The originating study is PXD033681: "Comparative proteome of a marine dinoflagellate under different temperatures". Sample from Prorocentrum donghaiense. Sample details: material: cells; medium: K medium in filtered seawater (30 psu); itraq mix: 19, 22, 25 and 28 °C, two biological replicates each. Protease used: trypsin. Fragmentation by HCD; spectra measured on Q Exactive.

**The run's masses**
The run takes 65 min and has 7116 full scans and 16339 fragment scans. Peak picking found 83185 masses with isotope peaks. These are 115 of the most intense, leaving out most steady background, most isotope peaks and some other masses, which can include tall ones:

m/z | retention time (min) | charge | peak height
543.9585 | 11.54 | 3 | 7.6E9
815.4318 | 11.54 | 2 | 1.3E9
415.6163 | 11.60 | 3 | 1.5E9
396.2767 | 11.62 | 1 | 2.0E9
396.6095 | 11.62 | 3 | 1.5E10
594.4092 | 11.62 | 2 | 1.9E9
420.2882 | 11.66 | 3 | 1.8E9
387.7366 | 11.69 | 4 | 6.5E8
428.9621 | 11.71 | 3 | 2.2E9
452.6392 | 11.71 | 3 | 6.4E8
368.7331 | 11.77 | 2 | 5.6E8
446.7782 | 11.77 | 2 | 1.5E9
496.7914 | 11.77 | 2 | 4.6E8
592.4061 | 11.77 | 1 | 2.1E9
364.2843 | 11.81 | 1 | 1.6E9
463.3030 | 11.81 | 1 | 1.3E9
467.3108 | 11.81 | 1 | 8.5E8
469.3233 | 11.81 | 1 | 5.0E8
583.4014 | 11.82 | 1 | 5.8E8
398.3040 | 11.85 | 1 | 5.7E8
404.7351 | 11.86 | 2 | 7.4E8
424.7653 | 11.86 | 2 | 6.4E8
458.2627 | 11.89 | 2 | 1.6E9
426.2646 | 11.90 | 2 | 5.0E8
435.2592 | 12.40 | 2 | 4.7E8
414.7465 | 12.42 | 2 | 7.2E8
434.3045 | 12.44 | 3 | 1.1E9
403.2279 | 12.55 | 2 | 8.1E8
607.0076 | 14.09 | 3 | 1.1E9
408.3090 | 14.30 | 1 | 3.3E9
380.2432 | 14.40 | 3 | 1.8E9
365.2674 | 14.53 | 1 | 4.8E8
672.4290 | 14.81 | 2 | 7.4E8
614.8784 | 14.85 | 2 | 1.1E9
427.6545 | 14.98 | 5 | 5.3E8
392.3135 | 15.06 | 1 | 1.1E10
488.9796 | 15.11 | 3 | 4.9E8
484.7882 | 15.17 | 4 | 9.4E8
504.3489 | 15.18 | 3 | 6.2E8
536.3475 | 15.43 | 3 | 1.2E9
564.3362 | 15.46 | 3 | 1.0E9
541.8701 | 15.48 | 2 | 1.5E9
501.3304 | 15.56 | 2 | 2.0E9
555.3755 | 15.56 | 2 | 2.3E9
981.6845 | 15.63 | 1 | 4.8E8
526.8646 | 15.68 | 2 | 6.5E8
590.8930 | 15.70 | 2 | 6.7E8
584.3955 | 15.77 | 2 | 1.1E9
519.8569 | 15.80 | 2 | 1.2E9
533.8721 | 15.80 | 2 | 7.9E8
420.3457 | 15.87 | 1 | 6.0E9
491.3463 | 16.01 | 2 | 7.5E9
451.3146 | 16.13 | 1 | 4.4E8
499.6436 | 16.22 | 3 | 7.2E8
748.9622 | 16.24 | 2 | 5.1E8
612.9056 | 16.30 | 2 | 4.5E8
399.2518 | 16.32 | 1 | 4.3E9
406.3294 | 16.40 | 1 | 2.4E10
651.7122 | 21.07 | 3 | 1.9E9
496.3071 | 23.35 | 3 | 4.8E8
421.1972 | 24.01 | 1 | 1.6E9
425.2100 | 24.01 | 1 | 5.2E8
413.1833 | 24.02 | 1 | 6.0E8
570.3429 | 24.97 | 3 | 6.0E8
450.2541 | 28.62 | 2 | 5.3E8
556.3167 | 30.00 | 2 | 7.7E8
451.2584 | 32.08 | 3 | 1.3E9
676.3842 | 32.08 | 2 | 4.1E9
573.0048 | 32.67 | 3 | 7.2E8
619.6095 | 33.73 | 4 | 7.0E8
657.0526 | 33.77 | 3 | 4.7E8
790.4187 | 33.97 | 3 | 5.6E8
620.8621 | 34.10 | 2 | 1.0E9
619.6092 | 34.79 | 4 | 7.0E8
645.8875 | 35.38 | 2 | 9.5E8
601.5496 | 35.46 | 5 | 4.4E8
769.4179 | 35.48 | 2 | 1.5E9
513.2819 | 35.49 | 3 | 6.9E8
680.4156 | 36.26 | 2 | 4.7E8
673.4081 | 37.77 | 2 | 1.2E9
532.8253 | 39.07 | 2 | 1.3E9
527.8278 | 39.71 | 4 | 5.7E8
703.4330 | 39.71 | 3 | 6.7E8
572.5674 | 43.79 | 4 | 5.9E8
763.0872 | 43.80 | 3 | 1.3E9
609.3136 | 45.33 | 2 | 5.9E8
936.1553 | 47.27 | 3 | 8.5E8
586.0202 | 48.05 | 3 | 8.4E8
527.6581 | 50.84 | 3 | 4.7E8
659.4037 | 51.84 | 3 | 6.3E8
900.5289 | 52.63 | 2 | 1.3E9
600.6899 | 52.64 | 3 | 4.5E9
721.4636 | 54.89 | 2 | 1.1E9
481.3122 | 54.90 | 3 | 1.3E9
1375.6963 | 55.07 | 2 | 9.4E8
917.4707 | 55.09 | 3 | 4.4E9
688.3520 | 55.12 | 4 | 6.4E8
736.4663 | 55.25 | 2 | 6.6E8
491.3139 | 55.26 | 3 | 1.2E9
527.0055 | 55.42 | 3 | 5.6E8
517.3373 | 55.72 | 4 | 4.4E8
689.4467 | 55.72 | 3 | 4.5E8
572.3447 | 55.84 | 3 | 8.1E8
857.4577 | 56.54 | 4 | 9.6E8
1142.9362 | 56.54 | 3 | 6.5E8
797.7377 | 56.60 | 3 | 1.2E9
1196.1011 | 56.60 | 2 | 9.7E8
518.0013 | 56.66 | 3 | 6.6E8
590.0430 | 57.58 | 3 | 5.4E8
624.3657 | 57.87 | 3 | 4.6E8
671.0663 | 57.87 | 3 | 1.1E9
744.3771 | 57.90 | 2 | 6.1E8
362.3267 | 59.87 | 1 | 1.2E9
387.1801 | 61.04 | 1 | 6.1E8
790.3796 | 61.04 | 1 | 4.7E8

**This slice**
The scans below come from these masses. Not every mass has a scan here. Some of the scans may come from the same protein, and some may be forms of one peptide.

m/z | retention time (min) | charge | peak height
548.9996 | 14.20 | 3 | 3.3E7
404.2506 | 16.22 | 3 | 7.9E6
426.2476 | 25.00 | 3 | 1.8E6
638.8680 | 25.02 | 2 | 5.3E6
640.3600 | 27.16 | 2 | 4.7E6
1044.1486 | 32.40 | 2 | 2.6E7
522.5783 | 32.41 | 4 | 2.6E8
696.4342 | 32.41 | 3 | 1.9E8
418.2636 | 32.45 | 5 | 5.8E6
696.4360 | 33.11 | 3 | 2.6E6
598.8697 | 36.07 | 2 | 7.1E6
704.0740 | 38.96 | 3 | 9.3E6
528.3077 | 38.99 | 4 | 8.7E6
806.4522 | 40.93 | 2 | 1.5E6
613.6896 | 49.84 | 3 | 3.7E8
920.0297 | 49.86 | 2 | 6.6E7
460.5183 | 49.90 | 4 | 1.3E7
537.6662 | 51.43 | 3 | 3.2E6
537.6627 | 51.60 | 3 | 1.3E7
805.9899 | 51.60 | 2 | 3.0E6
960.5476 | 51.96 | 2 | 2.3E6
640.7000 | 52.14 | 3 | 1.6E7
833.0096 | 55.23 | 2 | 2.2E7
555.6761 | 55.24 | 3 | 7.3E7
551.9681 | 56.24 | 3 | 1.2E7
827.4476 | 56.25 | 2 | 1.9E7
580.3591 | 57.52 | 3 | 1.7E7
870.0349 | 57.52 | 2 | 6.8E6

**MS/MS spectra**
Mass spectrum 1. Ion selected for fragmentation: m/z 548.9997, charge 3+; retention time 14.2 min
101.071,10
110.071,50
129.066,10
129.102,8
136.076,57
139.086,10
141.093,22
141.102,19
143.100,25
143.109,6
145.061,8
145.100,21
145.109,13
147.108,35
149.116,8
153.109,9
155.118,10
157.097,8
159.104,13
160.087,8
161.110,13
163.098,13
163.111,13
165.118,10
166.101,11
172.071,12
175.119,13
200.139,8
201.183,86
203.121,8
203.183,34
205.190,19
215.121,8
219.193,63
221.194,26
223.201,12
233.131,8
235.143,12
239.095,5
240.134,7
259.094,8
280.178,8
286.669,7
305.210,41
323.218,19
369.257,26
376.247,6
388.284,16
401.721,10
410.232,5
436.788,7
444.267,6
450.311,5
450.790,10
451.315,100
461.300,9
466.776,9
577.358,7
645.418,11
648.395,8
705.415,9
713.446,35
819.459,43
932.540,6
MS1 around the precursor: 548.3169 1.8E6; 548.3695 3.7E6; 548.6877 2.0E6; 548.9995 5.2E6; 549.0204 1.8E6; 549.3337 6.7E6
Likeliest peptide: K[+304.2054]SGAGNIYVK[+304.2054]
Certainty: leaning
Ion assignments: y1+ 451.32, y3+ 713.45, b3+ 577.36, b4+ 648.40, b5+ 705.42, b6+ 819.46, b6++ 410.23, b7+ 932.54, b7++ 466.78, b3-H2O++ 280.18, b6-NH3++ 401.72, imm Y 136.08, whole tag 305.21

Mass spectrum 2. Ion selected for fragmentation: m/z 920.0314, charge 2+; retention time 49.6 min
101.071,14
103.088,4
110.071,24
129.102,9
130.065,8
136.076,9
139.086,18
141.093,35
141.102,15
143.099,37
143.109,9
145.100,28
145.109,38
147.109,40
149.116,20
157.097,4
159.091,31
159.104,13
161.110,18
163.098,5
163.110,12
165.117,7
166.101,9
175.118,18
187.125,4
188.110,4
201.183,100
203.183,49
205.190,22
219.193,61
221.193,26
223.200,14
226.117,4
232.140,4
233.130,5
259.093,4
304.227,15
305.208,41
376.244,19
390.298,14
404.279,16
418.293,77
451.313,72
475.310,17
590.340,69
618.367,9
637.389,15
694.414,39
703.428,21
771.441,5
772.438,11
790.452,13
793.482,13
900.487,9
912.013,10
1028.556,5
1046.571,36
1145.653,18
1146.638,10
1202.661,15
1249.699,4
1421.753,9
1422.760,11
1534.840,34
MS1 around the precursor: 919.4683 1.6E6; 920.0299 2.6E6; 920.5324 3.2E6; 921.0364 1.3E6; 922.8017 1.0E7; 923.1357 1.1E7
Likeliest peptide: [+304.2054]-LGDLSQQVGWK[+304.2054]
Certainty: confident
Ion assignments: y1+ 451.31, y2+ 637.39, y3+ 694.41, y4+ 793.48, y8+ 1249.70, y10+ 1421.75, b1+ 418.29, b2+ 475.31, b3+ 590.34, b4+ 703.43, b5+ 790.45, b7+ 1046.57, b8+ 1145.65, b9+ 1202.66, b5-H2O+ 772.44, b6-H2O+ 900.49, b7-H2O+ 1028.56, a1+ 390.30, imm Q 101.07, imm W 159.09, whole tag 305.21, y10+ isotope 1422.76

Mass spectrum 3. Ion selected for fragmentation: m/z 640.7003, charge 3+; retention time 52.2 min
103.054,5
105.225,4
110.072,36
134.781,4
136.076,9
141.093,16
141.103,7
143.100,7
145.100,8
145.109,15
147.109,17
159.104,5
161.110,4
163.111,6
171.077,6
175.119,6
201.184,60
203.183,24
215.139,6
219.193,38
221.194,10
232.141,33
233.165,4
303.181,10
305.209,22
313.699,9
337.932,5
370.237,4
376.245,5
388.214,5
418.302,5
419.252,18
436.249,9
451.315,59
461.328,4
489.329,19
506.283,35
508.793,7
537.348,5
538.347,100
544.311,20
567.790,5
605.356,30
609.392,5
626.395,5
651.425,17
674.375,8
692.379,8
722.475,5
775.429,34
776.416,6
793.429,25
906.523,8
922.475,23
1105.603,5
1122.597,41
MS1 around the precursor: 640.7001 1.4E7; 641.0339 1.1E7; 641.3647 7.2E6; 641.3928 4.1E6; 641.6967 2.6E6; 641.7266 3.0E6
Likeliest peptide: [+304.2054]-NSVSTLTDFISK[+304.2054]
Certainty: confident
Ion assignments: y1+ 451.32, y2+ 538.35, y3+ 651.43, b1+ 419.25, b2+ 506.28, b3+ 605.36, b4+ 692.38, b5+ 793.43, b6+ 906.52, b8+ 1122.60, b4-H2O+ 674.38, b5-H2O+ 775.43, b5-NH3+ 776.42, internal TL 215.14, whole tag 305.21

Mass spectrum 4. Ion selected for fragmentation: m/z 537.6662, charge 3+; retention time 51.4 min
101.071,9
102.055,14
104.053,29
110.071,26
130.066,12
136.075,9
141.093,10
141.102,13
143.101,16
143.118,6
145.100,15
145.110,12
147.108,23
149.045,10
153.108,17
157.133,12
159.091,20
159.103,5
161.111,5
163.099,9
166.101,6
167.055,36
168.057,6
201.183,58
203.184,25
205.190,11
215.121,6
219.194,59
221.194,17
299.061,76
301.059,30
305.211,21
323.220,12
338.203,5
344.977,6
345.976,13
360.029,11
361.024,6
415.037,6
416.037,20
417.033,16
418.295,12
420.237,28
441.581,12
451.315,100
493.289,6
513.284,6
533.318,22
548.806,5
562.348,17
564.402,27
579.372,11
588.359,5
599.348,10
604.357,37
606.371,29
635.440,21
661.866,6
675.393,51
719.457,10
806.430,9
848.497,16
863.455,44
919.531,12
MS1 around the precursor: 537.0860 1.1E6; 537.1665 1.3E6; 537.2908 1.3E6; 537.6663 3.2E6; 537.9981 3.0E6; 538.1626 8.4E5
Likeliest peptide: [+304.2054]-DLAAMGIALK[+304.2054]
Certainty: fairly confident
Ion assignments: y1+ 451.32, y2+ 564.40, y3+ 635.44, b1+ 420.24, b2+ 533.32, b3+ 604.36, b4+ 675.39, b5+ 806.43, b6+ 863.46, imm M 104.05, whole tag 305.21

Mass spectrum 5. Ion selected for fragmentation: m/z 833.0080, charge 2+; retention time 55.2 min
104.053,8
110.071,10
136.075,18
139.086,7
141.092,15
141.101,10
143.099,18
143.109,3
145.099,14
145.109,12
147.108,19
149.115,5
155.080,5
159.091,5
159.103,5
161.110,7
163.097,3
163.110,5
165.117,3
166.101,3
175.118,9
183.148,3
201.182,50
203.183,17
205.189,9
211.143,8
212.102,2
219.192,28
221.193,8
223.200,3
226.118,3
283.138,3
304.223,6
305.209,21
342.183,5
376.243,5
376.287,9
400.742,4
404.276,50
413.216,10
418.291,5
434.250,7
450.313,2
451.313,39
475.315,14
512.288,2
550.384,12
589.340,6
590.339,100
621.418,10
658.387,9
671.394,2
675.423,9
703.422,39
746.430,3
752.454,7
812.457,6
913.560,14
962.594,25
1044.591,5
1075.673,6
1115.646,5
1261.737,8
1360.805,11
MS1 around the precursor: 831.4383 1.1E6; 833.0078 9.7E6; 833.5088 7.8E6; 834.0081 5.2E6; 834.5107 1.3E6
Likeliest peptide: [+304.2054]-VADIPLMAVK[+304.2054]
Certainty: fairly confident
Ion assignments: y1+ 451.31, y2+ 550.38, y3+ 621.42, y4+ 752.45, y6+ 962.59, y7+ 1075.67, y9+ 1261.74, b1+ 404.28, b2+ 475.32, b3+ 590.34, b4+ 703.42, b6+ 913.56, b7+ 1044.59, b8+ 1115.65, a1+ 376.29, a4+ 675.42, internal IP-CO 183.15, internal IP 211.14, internal PLM 342.18, internal PLMA 413.22, internal PLMAV 512.29, imm M 104.05, whole tag 305.21

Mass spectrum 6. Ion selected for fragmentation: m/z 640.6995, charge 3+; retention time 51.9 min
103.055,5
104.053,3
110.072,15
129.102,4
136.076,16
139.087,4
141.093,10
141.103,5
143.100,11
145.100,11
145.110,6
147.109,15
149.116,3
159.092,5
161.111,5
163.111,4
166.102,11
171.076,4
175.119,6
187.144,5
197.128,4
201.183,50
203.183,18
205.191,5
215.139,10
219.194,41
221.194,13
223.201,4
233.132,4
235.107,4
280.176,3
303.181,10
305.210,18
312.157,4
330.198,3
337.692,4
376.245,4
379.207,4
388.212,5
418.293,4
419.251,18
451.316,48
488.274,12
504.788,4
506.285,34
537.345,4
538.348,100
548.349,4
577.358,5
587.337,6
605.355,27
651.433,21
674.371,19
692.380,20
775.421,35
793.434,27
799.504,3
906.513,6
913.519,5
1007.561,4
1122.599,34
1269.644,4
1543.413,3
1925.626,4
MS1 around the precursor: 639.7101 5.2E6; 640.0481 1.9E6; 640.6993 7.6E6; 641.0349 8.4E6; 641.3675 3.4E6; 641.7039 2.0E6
The same precursor as scan 3 and at about the same time. Recurring here: scan 3's b3+, b4+, b5+, b6+, b8+, y1+, y2+ and y3+.
Likeliest peptide: [+304.2054]-NSVSTLTDFISK[+304.2054]
Certainty: confident
Ion assignments: y1+ 451.32, y2+ 538.35, y3+ 651.43, y5+ 913.52, b1+ 419.25, b2+ 506.29, b3+ 605.36, b4+ 692.38, b5+ 793.43, b6+ 906.51, b7+ 1007.56, b8+ 1122.60, b9+ 1269.64, b2-H2O+ 488.27, b3-H2O+ 587.34, b4-H2O+ 674.37, b5-H2O+ 775.42, a3+ 577.36, internal TL-CO 187.14, internal TL-H2O 197.13, internal TL 215.14, whole tag 305.21

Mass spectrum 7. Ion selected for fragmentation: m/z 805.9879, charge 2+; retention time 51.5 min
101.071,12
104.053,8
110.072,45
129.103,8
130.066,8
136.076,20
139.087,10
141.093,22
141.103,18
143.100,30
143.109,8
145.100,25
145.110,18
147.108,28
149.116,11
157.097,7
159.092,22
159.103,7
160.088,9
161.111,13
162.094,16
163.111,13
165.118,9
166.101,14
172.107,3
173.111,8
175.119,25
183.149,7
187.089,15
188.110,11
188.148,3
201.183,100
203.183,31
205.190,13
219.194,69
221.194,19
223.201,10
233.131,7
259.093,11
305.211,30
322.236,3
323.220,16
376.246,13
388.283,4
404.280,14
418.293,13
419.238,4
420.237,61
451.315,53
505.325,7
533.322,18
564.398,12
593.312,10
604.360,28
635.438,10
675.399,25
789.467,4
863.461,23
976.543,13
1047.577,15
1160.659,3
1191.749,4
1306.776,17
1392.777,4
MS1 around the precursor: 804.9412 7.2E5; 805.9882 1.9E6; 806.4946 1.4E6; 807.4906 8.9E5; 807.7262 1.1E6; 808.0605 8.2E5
The same neutral mass as scan 4, in a different charge state and at about the same time. Recurring here: that scan's b1+, b2+, b3+, b4+, b6+, y1+, y2+ and y3+.
Likeliest peptide: [+304.2054]-DLAAMGIALK[+304.2054]
Certainty: confident
Ion assignments: y1+ 451.32, y2+ 564.40, y3+ 635.44, y9+ 1191.75, b1+ 420.24, b2+ 533.32, b3+ 604.36, b4+ 675.40, b6+ 863.46, b7+ 976.54, b8+ 1047.58, b9+ 1160.66, a2+ 505.33, imm M 104.05, whole tag 305.21

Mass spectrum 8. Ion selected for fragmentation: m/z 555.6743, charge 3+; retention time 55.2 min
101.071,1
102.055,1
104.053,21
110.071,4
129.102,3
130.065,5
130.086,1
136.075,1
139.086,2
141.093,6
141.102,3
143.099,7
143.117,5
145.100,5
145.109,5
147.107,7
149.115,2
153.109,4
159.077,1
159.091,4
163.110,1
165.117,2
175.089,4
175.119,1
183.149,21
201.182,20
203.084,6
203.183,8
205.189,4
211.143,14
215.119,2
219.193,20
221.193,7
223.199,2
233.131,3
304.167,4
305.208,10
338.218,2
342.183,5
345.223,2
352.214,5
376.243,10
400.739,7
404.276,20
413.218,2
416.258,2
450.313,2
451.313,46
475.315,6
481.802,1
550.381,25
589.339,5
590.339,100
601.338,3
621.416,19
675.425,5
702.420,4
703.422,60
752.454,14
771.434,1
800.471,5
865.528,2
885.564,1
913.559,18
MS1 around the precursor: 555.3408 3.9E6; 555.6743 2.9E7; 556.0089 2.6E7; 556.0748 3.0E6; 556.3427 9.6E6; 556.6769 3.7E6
The same neutral mass as scan 5, in a different charge state and at about the same time. The peaks in common include scan 5's b2+, b3+, b4+, b6+, y1+, y2+, y3+ and y4+.
Likeliest peptide: [+304.2054]-VADIPLMAVK[+304.2054]
Certainty: fairly confident
Ion assignments: y1+ 451.31, y2+ 550.38, y3+ 621.42, y4+ 752.45, y5+ 865.53, y6++ 481.80, b1+ 404.28, b2+ 475.32, b3+ 590.34, b4+ 703.42, b5+ 800.47, b6+ 913.56, a4+ 675.43, a6+ 885.56, internal MA-CO 175.09, internal IP-CO 183.15, internal MA 203.08, internal IP 211.14, internal PLM 342.18, internal PLMA 413.22, imm M 104.05, whole tag 305.21

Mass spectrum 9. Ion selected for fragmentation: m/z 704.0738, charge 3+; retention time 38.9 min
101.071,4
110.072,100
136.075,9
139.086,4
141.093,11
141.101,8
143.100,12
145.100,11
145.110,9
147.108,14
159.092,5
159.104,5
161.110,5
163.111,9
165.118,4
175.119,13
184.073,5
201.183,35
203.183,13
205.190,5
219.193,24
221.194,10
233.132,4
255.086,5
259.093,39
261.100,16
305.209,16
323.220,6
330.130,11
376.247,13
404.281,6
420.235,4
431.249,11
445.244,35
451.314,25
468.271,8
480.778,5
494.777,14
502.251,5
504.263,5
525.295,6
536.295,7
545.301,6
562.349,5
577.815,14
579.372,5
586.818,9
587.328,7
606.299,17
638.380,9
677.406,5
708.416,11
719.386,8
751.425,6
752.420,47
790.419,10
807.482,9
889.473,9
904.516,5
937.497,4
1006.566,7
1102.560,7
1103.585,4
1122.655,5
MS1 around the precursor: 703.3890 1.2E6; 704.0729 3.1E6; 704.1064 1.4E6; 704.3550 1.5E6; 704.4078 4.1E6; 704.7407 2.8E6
Likeliest peptide: [+304.2054]-YGLNHVTTLVEQK[+304.2054]
Certainty: confident
Ion assignments: y1+ 451.31, y2+ 579.37, y3+ 708.42, y4+ 807.48, y7+ 1122.66, b1+ 468.27, b2+ 525.30, b3+ 638.38, b4+ 752.42, b5+ 889.47, b5++ 445.24, b6++ 494.78, b7++ 545.30, y2-NH3+ 562.35, b7-H2O++ 536.30, b8-H2O++ 586.82, imm Q 101.07, imm H 110.07, imm Y 136.08, whole tag 305.21

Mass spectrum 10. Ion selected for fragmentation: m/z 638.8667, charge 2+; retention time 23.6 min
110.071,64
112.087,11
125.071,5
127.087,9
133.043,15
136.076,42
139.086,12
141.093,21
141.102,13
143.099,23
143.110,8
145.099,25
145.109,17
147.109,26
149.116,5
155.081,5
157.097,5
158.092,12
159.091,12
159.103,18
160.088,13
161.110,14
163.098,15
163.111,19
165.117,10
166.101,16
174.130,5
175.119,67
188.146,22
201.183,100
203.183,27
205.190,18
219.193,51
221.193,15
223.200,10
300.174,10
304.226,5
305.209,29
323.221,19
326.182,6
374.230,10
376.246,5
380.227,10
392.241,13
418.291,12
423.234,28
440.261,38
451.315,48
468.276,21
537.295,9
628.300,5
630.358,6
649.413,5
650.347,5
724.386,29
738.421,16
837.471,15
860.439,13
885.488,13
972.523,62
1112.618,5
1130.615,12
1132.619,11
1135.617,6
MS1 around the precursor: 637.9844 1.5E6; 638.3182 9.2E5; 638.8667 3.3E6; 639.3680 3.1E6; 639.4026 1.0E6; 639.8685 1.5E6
Likeliest peptide: [+304.2054]-SFANLPPAR
Certainty: confident
Ion assignments: y1+ 175.12, y4+ 440.26, y7+ 738.42, y8+ 885.49, b1+ 392.24, b4+ 724.39, b5+ 837.47, y1-NH3+ 158.09, y3-NH3+ 326.18, y4-NH3+ 423.23, y6-NH3+ 650.35, prec-NH3++ 630.36, imm R-NH3 112.09, whole tag 305.21

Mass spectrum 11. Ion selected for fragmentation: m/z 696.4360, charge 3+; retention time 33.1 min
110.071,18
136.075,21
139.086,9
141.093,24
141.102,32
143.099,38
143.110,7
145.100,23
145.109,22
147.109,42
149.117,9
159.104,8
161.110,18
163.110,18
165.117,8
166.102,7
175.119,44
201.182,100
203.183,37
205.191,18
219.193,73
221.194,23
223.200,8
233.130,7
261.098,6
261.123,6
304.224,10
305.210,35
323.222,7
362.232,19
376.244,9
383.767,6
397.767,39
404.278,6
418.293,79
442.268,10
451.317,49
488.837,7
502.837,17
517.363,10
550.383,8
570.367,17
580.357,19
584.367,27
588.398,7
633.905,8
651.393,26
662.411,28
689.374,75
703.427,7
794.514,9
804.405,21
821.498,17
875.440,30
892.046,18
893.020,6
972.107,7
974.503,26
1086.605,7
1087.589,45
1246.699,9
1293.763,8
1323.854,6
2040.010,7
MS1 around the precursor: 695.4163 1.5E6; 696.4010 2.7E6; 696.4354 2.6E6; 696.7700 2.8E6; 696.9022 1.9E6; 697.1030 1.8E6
Likeliest peptide: [+304.2054]-GK[+304.2054]PLYVGLAEK[+304.2054]
Certainty: confident
Ion assignments: y1+ 451.32, y2+ 580.36, y3+ 651.39, y5+ 821.50, y9+ 1293.76, b1+ 362.23, b2++ 397.77, b4++ 502.84, b5++ 584.37, b6++ 633.91, b7++ 662.41, imm Y 136.08, whole tag 305.21

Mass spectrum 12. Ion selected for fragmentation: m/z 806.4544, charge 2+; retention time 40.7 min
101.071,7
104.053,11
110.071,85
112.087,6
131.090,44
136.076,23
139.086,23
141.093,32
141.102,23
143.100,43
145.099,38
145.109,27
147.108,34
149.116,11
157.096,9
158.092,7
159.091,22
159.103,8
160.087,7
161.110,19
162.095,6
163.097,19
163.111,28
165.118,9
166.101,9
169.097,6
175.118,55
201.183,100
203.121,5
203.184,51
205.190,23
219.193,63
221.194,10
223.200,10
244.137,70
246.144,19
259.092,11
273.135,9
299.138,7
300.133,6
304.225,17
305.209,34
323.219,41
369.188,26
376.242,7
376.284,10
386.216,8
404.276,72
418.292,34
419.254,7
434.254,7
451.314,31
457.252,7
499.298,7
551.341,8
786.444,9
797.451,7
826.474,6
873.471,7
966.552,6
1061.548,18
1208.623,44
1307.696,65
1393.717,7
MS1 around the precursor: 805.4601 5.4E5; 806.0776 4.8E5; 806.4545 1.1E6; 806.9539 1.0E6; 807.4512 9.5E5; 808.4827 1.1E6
Likeliest peptide: [+304.2054]-VFSTSTVSLPNR
Certainty: leaning
Ion assignments: y1+ 175.12, y3+ 386.22, y4+ 499.30, y7+ 786.44, y8+ 873.47, y10+ 1061.55, y11+ 1208.62, b1+ 404.28, b2+ 551.34, b5+ 826.47, y1-NH3+ 158.09, y3-NH3+ 369.19, a1+ 376.28, prec-H2O++ 797.45, imm R-NH3 112.09, whole tag 305.21

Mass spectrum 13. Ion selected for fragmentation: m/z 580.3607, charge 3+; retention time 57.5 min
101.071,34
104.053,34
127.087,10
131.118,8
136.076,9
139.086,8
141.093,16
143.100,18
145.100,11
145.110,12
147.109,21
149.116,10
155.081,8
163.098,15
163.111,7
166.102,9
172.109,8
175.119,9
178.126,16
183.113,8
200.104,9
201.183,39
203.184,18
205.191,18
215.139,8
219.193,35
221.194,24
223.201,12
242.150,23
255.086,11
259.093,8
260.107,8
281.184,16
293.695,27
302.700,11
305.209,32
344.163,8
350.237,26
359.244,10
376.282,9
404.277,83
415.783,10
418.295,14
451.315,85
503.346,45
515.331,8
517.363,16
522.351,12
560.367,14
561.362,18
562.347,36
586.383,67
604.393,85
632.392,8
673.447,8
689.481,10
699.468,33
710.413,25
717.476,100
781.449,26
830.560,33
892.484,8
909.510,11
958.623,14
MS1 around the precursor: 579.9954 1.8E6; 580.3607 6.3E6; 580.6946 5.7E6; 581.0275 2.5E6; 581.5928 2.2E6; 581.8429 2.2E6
Likeliest peptide: [+304.2054]-VLSLLDTLEK[+304.2054]
Certainty: fairly confident
Ion assignments: y1+ 451.32, y5+ 909.51, b1+ 404.28, b2+ 517.36, b3+ 604.39, b4+ 717.48, b5+ 830.56, y2-H2O+ 562.35, y5-NH3+ 892.48, b3-H2O+ 586.38, b4-H2O+ 699.47, a1+ 376.28, a4+ 689.48, internal TL 215.14, whole tag 305.21

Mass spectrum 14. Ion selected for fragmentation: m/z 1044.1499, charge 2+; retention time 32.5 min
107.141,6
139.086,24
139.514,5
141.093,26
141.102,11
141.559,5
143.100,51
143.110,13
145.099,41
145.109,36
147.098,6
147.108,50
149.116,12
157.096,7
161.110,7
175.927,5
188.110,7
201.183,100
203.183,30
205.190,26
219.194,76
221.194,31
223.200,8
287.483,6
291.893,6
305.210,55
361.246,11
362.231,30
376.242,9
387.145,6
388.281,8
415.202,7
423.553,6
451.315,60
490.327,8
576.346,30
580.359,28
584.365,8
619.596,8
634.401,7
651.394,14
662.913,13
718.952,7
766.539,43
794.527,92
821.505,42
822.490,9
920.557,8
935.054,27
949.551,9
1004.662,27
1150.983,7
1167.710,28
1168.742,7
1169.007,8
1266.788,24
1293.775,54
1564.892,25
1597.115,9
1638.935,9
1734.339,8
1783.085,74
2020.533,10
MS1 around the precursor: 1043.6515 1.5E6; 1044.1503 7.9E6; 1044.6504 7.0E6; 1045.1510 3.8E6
Same neutral mass as scan 11, in a different charge state. Shared peaks include scan 11's b1+, b5++, y1+, y2+, y3+, y5+ and y9+.
Likeliest peptide: [+304.2054]-GK[+304.2054]PLYVGLAEK[+304.2054]
Certainty: confident
Ion assignments: y1+ 451.32, y2+ 580.36, y3+ 651.39, y5+ 821.51, y6+ 920.56, y9+ 1293.78, b1+ 362.23, b2+ 794.53, b4+ 1004.66, b5++ 584.37, b6+ 1266.79, b8++ 718.95, a2+ 766.54, whole tag 305.21

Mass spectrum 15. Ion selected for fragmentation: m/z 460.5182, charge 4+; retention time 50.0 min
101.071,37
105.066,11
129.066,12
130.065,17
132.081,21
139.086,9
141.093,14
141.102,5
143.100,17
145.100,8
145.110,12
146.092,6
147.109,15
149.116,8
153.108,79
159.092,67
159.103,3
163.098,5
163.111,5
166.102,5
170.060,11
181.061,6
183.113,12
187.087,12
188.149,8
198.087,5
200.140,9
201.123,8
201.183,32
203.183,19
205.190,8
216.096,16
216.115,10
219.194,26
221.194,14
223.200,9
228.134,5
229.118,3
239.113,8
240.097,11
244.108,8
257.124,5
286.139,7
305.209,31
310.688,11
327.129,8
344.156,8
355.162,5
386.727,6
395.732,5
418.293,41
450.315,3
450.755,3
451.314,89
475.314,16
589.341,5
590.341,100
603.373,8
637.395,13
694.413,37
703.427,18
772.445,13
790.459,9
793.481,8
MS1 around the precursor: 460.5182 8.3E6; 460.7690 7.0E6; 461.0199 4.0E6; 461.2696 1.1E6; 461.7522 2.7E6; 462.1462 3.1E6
The same neutral mass as scan 2, in a different charge state and at about the same time. The peaks in common include that scan's b2+, b3+, b4+, b5+, y1+, y2+, y3+ and y4+.
Likeliest peptide: [+304.2054]-LGDLSQQVGWK[+304.2054]
Certainty: confident
Ion assignments: y1+ 451.31, y2+ 637.40, y3+ 694.41, y4+ 793.48, b1+ 418.29, b2+ 475.31, b3+ 590.34, b4+ 703.43, b5+ 790.46, y2-NH3++ 310.69, b5-H2O+ 772.45, internal LS-H2O 183.11, internal SQ-H2O 198.09, internal QV-CO 200.14, internal LS 201.12, internal SQ 216.10, internal QV 228.13, internal DL 229.12, internal GW 244.11, internal QQ 257.12, internal GDL 286.14, internal SQQ 344.16, imm Q 101.07, imm W 159.09, whole tag 305.21

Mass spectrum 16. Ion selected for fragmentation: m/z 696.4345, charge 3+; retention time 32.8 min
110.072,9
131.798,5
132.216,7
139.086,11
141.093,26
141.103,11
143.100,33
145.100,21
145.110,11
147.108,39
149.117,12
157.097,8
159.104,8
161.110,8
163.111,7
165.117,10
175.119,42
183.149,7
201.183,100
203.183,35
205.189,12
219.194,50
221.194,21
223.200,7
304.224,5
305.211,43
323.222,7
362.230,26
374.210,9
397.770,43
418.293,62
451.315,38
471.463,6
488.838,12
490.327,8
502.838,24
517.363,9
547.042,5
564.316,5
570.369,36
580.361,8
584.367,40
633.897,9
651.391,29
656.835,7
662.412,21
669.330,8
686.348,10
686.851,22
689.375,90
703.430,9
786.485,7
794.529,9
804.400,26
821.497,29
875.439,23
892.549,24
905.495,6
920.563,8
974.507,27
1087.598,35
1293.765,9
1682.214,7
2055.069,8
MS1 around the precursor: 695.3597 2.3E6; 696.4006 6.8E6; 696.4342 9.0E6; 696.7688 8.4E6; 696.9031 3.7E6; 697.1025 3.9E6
Same neutral mass as scan 14, in a different charge state and at about the same time. Recurring here: scan 14's b2+, b5++, y1+, y2+, y3+, y5+, y6+ and y9+.
Likeliest peptide: [+304.2054]-GK[+304.2054]PLYVGLAEK[+304.2054]
Certainty: confident
Ion assignments: y1+ 451.32, y2+ 580.36, y3+ 651.39, y5+ 821.50, y6+ 920.56, y9+ 1293.77, b1+ 362.23, b2+ 794.53, b2++ 397.77, b4++ 502.84, b5++ 584.37, b6++ 633.90, b7++ 662.41, whole tag 305.21

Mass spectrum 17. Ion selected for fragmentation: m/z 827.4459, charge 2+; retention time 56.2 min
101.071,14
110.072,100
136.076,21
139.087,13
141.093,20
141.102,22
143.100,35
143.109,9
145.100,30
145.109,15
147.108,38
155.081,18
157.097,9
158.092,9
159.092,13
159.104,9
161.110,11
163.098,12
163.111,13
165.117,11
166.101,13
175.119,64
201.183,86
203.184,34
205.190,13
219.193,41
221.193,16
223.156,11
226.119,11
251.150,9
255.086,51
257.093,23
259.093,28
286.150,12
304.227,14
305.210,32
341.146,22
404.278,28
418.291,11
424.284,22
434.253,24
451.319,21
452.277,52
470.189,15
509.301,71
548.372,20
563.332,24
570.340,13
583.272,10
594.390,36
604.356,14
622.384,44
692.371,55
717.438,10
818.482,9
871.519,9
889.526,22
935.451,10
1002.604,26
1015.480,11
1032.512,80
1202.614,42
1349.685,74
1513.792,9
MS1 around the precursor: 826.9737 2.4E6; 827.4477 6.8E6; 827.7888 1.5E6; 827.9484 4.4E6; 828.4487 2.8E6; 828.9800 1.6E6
Likeliest peptide: [+304.2054]-FGLPGADELFQR
Certainty: confident
Ion assignments: y1+ 175.12, y4+ 563.33, y5+ 692.37, y8+ 935.45, y9+ 1032.51, y11+ 1202.61, b1+ 452.28, b2+ 509.30, b3+ 622.38, y1-NH3+ 158.09, y2-NH3+ 286.15, y9-NH3+ 1015.48, a1+ 424.28, a3+ 594.39, internal PGA 226.12, internal PGAD 341.15, internal PGADE 470.19, internal PGADEL 583.27, imm Q 101.07, whole tag 305.21

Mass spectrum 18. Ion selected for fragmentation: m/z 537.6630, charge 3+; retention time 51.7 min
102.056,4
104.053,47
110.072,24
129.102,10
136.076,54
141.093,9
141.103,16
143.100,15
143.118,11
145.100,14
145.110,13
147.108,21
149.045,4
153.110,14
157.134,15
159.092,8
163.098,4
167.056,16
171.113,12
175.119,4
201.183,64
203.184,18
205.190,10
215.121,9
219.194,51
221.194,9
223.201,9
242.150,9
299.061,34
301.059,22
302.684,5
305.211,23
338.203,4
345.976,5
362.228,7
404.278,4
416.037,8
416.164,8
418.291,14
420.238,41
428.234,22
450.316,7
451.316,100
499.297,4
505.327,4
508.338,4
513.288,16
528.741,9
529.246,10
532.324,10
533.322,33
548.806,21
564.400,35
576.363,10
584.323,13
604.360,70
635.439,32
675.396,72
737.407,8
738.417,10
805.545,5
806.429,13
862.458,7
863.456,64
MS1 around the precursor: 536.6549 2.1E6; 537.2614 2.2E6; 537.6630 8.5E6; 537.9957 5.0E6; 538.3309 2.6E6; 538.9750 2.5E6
Same neutral mass as scan 7, at another charge and at about the same time. Recurring here: that scan's b1+, b2+, b3+, b4+, b6+, y1+, y2+ and y3+.
Likeliest peptide: [+304.2054]-DLAAMGIALK[+304.2054]
Certainty: confident
Ion assignments: y1+ 451.32, y2+ 564.40, y3+ 635.44, y5+ 805.55, b1+ 420.24, b2+ 533.32, b3+ 604.36, b4+ 675.40, b5+ 806.43, b6+ 863.46, a2+ 505.33, a3+ 576.36, internal GI-CO 143.12, internal GI 171.11, internal GIA 242.15, imm M 104.05, whole tag 305.21

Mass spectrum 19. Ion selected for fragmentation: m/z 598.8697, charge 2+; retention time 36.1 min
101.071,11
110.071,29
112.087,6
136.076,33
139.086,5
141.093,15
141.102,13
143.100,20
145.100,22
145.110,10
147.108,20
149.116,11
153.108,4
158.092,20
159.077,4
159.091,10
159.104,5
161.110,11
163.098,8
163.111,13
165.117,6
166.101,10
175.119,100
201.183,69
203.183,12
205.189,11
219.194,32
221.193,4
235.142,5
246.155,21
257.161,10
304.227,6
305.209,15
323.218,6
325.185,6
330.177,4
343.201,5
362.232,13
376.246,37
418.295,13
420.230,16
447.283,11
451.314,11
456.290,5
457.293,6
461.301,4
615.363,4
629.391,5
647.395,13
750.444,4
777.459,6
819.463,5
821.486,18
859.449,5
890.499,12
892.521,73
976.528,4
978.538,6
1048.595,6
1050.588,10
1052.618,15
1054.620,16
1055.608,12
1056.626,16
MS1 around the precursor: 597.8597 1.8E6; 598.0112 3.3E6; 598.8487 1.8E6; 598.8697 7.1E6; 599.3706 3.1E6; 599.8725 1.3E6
Likeliest peptide: [+304.2054]-AALSIYVR
Certainty: fairly confident
Ion assignments: y1+ 175.12, y6+ 750.44, y7+ 821.49, b1+ 376.25, b2+ 447.28, b4+ 647.40, y1-NH3+ 158.09, y2-NH3+ 257.16, b4-H2O+ 629.39, imm R-NH3 112.09, imm Y 136.08, whole tag 305.21

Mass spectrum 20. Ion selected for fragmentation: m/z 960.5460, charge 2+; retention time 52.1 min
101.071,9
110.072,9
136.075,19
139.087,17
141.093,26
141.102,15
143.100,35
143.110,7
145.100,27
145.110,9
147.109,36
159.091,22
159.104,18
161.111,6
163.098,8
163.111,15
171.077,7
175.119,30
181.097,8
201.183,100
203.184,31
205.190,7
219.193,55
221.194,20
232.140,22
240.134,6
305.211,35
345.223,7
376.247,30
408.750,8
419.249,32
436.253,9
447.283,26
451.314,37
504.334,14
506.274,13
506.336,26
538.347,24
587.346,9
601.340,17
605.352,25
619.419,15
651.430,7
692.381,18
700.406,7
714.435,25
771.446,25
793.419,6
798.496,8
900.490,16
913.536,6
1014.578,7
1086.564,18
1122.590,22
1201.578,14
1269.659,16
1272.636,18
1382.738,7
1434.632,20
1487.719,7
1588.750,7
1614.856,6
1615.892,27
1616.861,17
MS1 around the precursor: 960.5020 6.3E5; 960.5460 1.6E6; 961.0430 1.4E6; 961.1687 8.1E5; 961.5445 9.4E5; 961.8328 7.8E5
Same neutral mass as scan 6, in a different charge state and at about the same time. Shared peaks include scan 6's b4+, b5+, b8+, b9+, y1+, y2+, y3+ and y5+.
Likeliest peptide: [+304.2054]-NSVSTLTDFISK[+304.2054]
Certainty: confident
Ion assignments: y1+ 451.31, y2+ 538.35, y3+ 651.43, y4+ 798.50, y5+ 913.54, y6+ 1014.58, b1+ 419.25, b3+ 605.35, b4+ 692.38, b5+ 793.42, b8+ 1122.59, b9+ 1269.66, b10+ 1382.74, b3-H2O+ 587.35, whole tag 305.21

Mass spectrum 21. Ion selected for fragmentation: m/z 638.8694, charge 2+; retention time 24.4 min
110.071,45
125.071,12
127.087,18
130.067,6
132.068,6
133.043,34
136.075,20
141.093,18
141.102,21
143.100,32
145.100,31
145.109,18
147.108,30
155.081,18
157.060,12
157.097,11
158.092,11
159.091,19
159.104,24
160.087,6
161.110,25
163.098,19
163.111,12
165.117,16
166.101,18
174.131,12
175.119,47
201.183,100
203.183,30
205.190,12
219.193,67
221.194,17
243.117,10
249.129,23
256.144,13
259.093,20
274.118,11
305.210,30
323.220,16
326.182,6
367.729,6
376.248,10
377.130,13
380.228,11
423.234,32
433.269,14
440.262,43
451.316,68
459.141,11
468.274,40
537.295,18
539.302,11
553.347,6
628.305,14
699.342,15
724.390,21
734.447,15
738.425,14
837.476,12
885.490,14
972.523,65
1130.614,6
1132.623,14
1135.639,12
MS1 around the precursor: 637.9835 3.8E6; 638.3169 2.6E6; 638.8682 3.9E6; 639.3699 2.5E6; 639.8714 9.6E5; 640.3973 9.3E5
Same precursor as scan 10. Recurring here: that scan's b4+, b5+, y1+, y4+, y7+ and y8+.
Likeliest peptide: [+304.2054]-SFANLPPAR
Certainty: fairly confident
Ion assignments: y1+ 175.12, y4+ 440.26, y5+ 553.35, y7+ 738.43, y8+ 885.49, b4+ 724.39, b5+ 837.48, y1-NH3+ 158.09, y3-NH3+ 326.18, y4-NH3+ 423.23, whole tag 305.21

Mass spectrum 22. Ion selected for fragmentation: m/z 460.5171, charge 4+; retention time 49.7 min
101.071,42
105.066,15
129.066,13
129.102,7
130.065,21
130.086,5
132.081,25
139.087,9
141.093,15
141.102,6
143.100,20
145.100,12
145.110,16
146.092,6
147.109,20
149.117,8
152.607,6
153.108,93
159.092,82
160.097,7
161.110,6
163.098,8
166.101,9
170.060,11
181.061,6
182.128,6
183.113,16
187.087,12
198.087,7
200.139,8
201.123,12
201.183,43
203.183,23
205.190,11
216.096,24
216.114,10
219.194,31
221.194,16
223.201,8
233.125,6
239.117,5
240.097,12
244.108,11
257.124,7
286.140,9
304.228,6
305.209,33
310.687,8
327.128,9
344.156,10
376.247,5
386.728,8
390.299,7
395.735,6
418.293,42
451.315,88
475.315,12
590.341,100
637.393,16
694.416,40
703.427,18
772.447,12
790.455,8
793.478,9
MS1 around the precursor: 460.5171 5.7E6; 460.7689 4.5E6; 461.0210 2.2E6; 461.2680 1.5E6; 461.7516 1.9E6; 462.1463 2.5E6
Same precursor as scan 15 and at about the same time. The peaks in common include scan 15's b2+, b3+, b4+, b5+, y1+, y2+, y3+ and y4+.
Likeliest peptide: [+304.2054]-LGDLSQQVGWK[+304.2054]
Certainty: confident
Ion assignments: y1+ 451.32, y2+ 637.39, y3+ 694.42, y4+ 793.48, b1+ 418.29, b2+ 475.32, b3+ 590.34, b4+ 703.43, b5+ 790.46, y2-NH3++ 310.69, b5-H2O+ 772.45, a1+ 390.30, internal GDL 286.14, internal SQQ 344.16, imm Q 101.07, imm W 159.09, whole tag 305.21, imm W isotope 160.10

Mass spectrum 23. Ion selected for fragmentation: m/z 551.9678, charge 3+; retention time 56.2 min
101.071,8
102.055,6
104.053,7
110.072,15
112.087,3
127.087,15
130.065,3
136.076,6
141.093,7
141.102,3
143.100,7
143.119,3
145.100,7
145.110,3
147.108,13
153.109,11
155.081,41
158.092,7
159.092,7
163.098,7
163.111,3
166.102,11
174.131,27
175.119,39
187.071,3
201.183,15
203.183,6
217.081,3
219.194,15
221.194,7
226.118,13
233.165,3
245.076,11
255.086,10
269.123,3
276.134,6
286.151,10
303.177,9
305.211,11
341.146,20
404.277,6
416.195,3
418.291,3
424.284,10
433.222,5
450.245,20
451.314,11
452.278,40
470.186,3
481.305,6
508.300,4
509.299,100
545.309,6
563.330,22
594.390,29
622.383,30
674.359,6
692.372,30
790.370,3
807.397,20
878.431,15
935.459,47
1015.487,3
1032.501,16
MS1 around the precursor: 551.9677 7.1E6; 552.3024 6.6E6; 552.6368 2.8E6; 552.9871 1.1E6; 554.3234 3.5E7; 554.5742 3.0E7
The same neutral mass as scan 17, at another charge and at about the same time. The peaks in common include scan 17's b1+, b2+, b3+, y1+, y4+, y5+, y8+ and y9+.
Likeliest peptide: [+304.2054]-FGLPGADELFQR
Certainty: confident
Ion assignments: y1+ 175.12, y2+ 303.18, y3+ 450.25, y4+ 563.33, y5+ 692.37, y6+ 807.40, y7+ 878.43, y8+ 935.46, y9+ 1032.50, b1+ 452.28, b2+ 509.30, b3+ 622.38, y1-NH3+ 158.09, y2-NH3+ 286.15, y3-NH3+ 433.22, y5-H2O+ 674.36, y6-NH3+ 790.37, y9-NH3+ 1015.49, a1+ 424.28, a2+ 481.31, a3+ 594.39, internal PG-CO 127.09, internal PG 155.08, internal AD 187.07, internal DE-CO 217.08, internal PGA 226.12, internal DE 245.08, internal FQ 276.13, internal PGAD 341.15, internal PGADE 470.19, imm Q 101.07, imm E 102.06, imm R-NH3 112.09, whole tag 305.21

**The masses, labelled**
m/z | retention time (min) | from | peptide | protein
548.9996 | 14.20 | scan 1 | K[+304.2054]SGAGNIYVK[+304.2054] (uncertain) | Polyadenylate-binding protein (A0ABN9Y406), if the peptide is right
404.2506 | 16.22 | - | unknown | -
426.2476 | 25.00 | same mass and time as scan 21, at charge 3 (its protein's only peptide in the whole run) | [+304.2054]-SFANLPPAR | Photosystem II Psb31 protein domain-containing protein (A0ABN9UXF4) (rests on one peptide)
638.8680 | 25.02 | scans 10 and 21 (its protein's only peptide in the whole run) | [+304.2054]-SFANLPPAR | Photosystem II Psb31 protein domain-containing protein (A0ABN9UXF4) (rests on one peptide)
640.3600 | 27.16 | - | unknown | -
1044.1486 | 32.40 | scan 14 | [+304.2054]-GK[+304.2054]PLYVGLAEK[+304.2054] | Polyadenylate-binding protein (A0ABN9Y406)
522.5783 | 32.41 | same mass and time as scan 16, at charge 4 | [+304.2054]-GK[+304.2054]PLYVGLAEK[+304.2054] | Polyadenylate-binding protein (A0ABN9Y406)
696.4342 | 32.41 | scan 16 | [+304.2054]-GK[+304.2054]PLYVGLAEK[+304.2054] | Polyadenylate-binding protein (A0ABN9Y406)
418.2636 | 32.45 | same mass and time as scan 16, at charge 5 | [+304.2054]-GK[+304.2054]PLYVGLAEK[+304.2054] | Polyadenylate-binding protein (A0ABN9Y406)
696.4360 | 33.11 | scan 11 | [+304.2054]-GK[+304.2054]PLYVGLAEK[+304.2054] | Polyadenylate-binding protein (A0ABN9Y406)
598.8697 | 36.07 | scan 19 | [+304.2054]-AALSIYVR | Clathrin heavy chain (A0ABN9RQ16)
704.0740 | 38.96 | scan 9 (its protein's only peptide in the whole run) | [+304.2054]-YGLNHVTTLVEQK[+304.2054] | 60S ribosomal protein L7a (A0ABN9S9E2) (rests on one peptide)
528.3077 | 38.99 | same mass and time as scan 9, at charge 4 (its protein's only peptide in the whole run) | [+304.2054]-YGLNHVTTLVEQK[+304.2054] | 60S ribosomal protein L7a (A0ABN9S9E2) (rests on one peptide)
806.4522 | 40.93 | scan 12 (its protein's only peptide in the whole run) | [+304.2054]-VFSTSTVSLPNR (uncertain) | Uncharacterized protein (A0ABN9PKG3), if the peptide is right (rests on one peptide)
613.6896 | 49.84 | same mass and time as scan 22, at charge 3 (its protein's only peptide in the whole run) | [+304.2054]-LGDLSQQVGWK[+304.2054] | 60S ribosomal protein L13a (A0ABN9SVQ1) (rests on one peptide)
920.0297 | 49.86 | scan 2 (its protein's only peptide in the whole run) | [+304.2054]-LGDLSQQVGWK[+304.2054] | 60S ribosomal protein L13a (A0ABN9SVQ1) (rests on one peptide)
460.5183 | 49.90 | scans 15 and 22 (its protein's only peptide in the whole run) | [+304.2054]-LGDLSQQVGWK[+304.2054] | 60S ribosomal protein L13a (A0ABN9SVQ1) (rests on one peptide)
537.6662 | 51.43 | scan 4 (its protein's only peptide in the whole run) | [+304.2054]-DLAAMGIALK[+304.2054] | HMG box domain-containing protein (A0ABN9WWG5) (rests on one peptide)
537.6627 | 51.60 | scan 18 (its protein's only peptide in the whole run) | [+304.2054]-DLAAMGIALK[+304.2054] | HMG box domain-containing protein (A0ABN9WWG5) (rests on one peptide)
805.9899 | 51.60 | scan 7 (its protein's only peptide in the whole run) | [+304.2054]-DLAAMGIALK[+304.2054] | HMG box domain-containing protein (A0ABN9WWG5) (rests on one peptide)
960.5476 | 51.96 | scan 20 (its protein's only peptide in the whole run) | [+304.2054]-NSVSTLTDFISK[+304.2054] | SEC63 domain-containing protein (A0ABN9UWB3) (rests on one peptide)
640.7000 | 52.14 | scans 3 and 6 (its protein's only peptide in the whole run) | [+304.2054]-NSVSTLTDFISK[+304.2054] | SEC63 domain-containing protein (A0ABN9UWB3) (rests on one peptide)
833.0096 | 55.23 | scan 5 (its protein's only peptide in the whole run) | [+304.2054]-VADIPLMAVK[+304.2054] | arginine--tRNA ligase (A0ABN9UCA8) (rests on one peptide)
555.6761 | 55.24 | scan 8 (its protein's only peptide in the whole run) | [+304.2054]-VADIPLMAVK[+304.2054] | arginine--tRNA ligase (A0ABN9UCA8) (rests on one peptide)
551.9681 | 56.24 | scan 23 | [+304.2054]-FGLPGADELFQR | Clathrin heavy chain (A0ABN9RQ16)
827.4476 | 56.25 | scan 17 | [+304.2054]-FGLPGADELFQR | Clathrin heavy chain (A0ABN9RQ16)
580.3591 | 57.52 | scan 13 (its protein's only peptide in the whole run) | [+304.2054]-VLSLLDTLEK[+304.2054] | PDZ domain-containing protein (A0ABN9QPU3) (rests on one peptide)
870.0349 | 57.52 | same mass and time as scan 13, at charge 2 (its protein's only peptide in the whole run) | [+304.2054]-VLSLLDTLEK[+304.2054] | PDZ domain-containing protein (A0ABN9QPU3) (rests on one peptide)

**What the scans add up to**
- Scans 17, 19 and 23: 2 peptides of Clathrin heavy chain (PCOR1329_LOCUS22680, A0ABN9RQ16, Prorocentrum cordatum). These scans cover residues 373-384 and 492-499 of its 985 residues.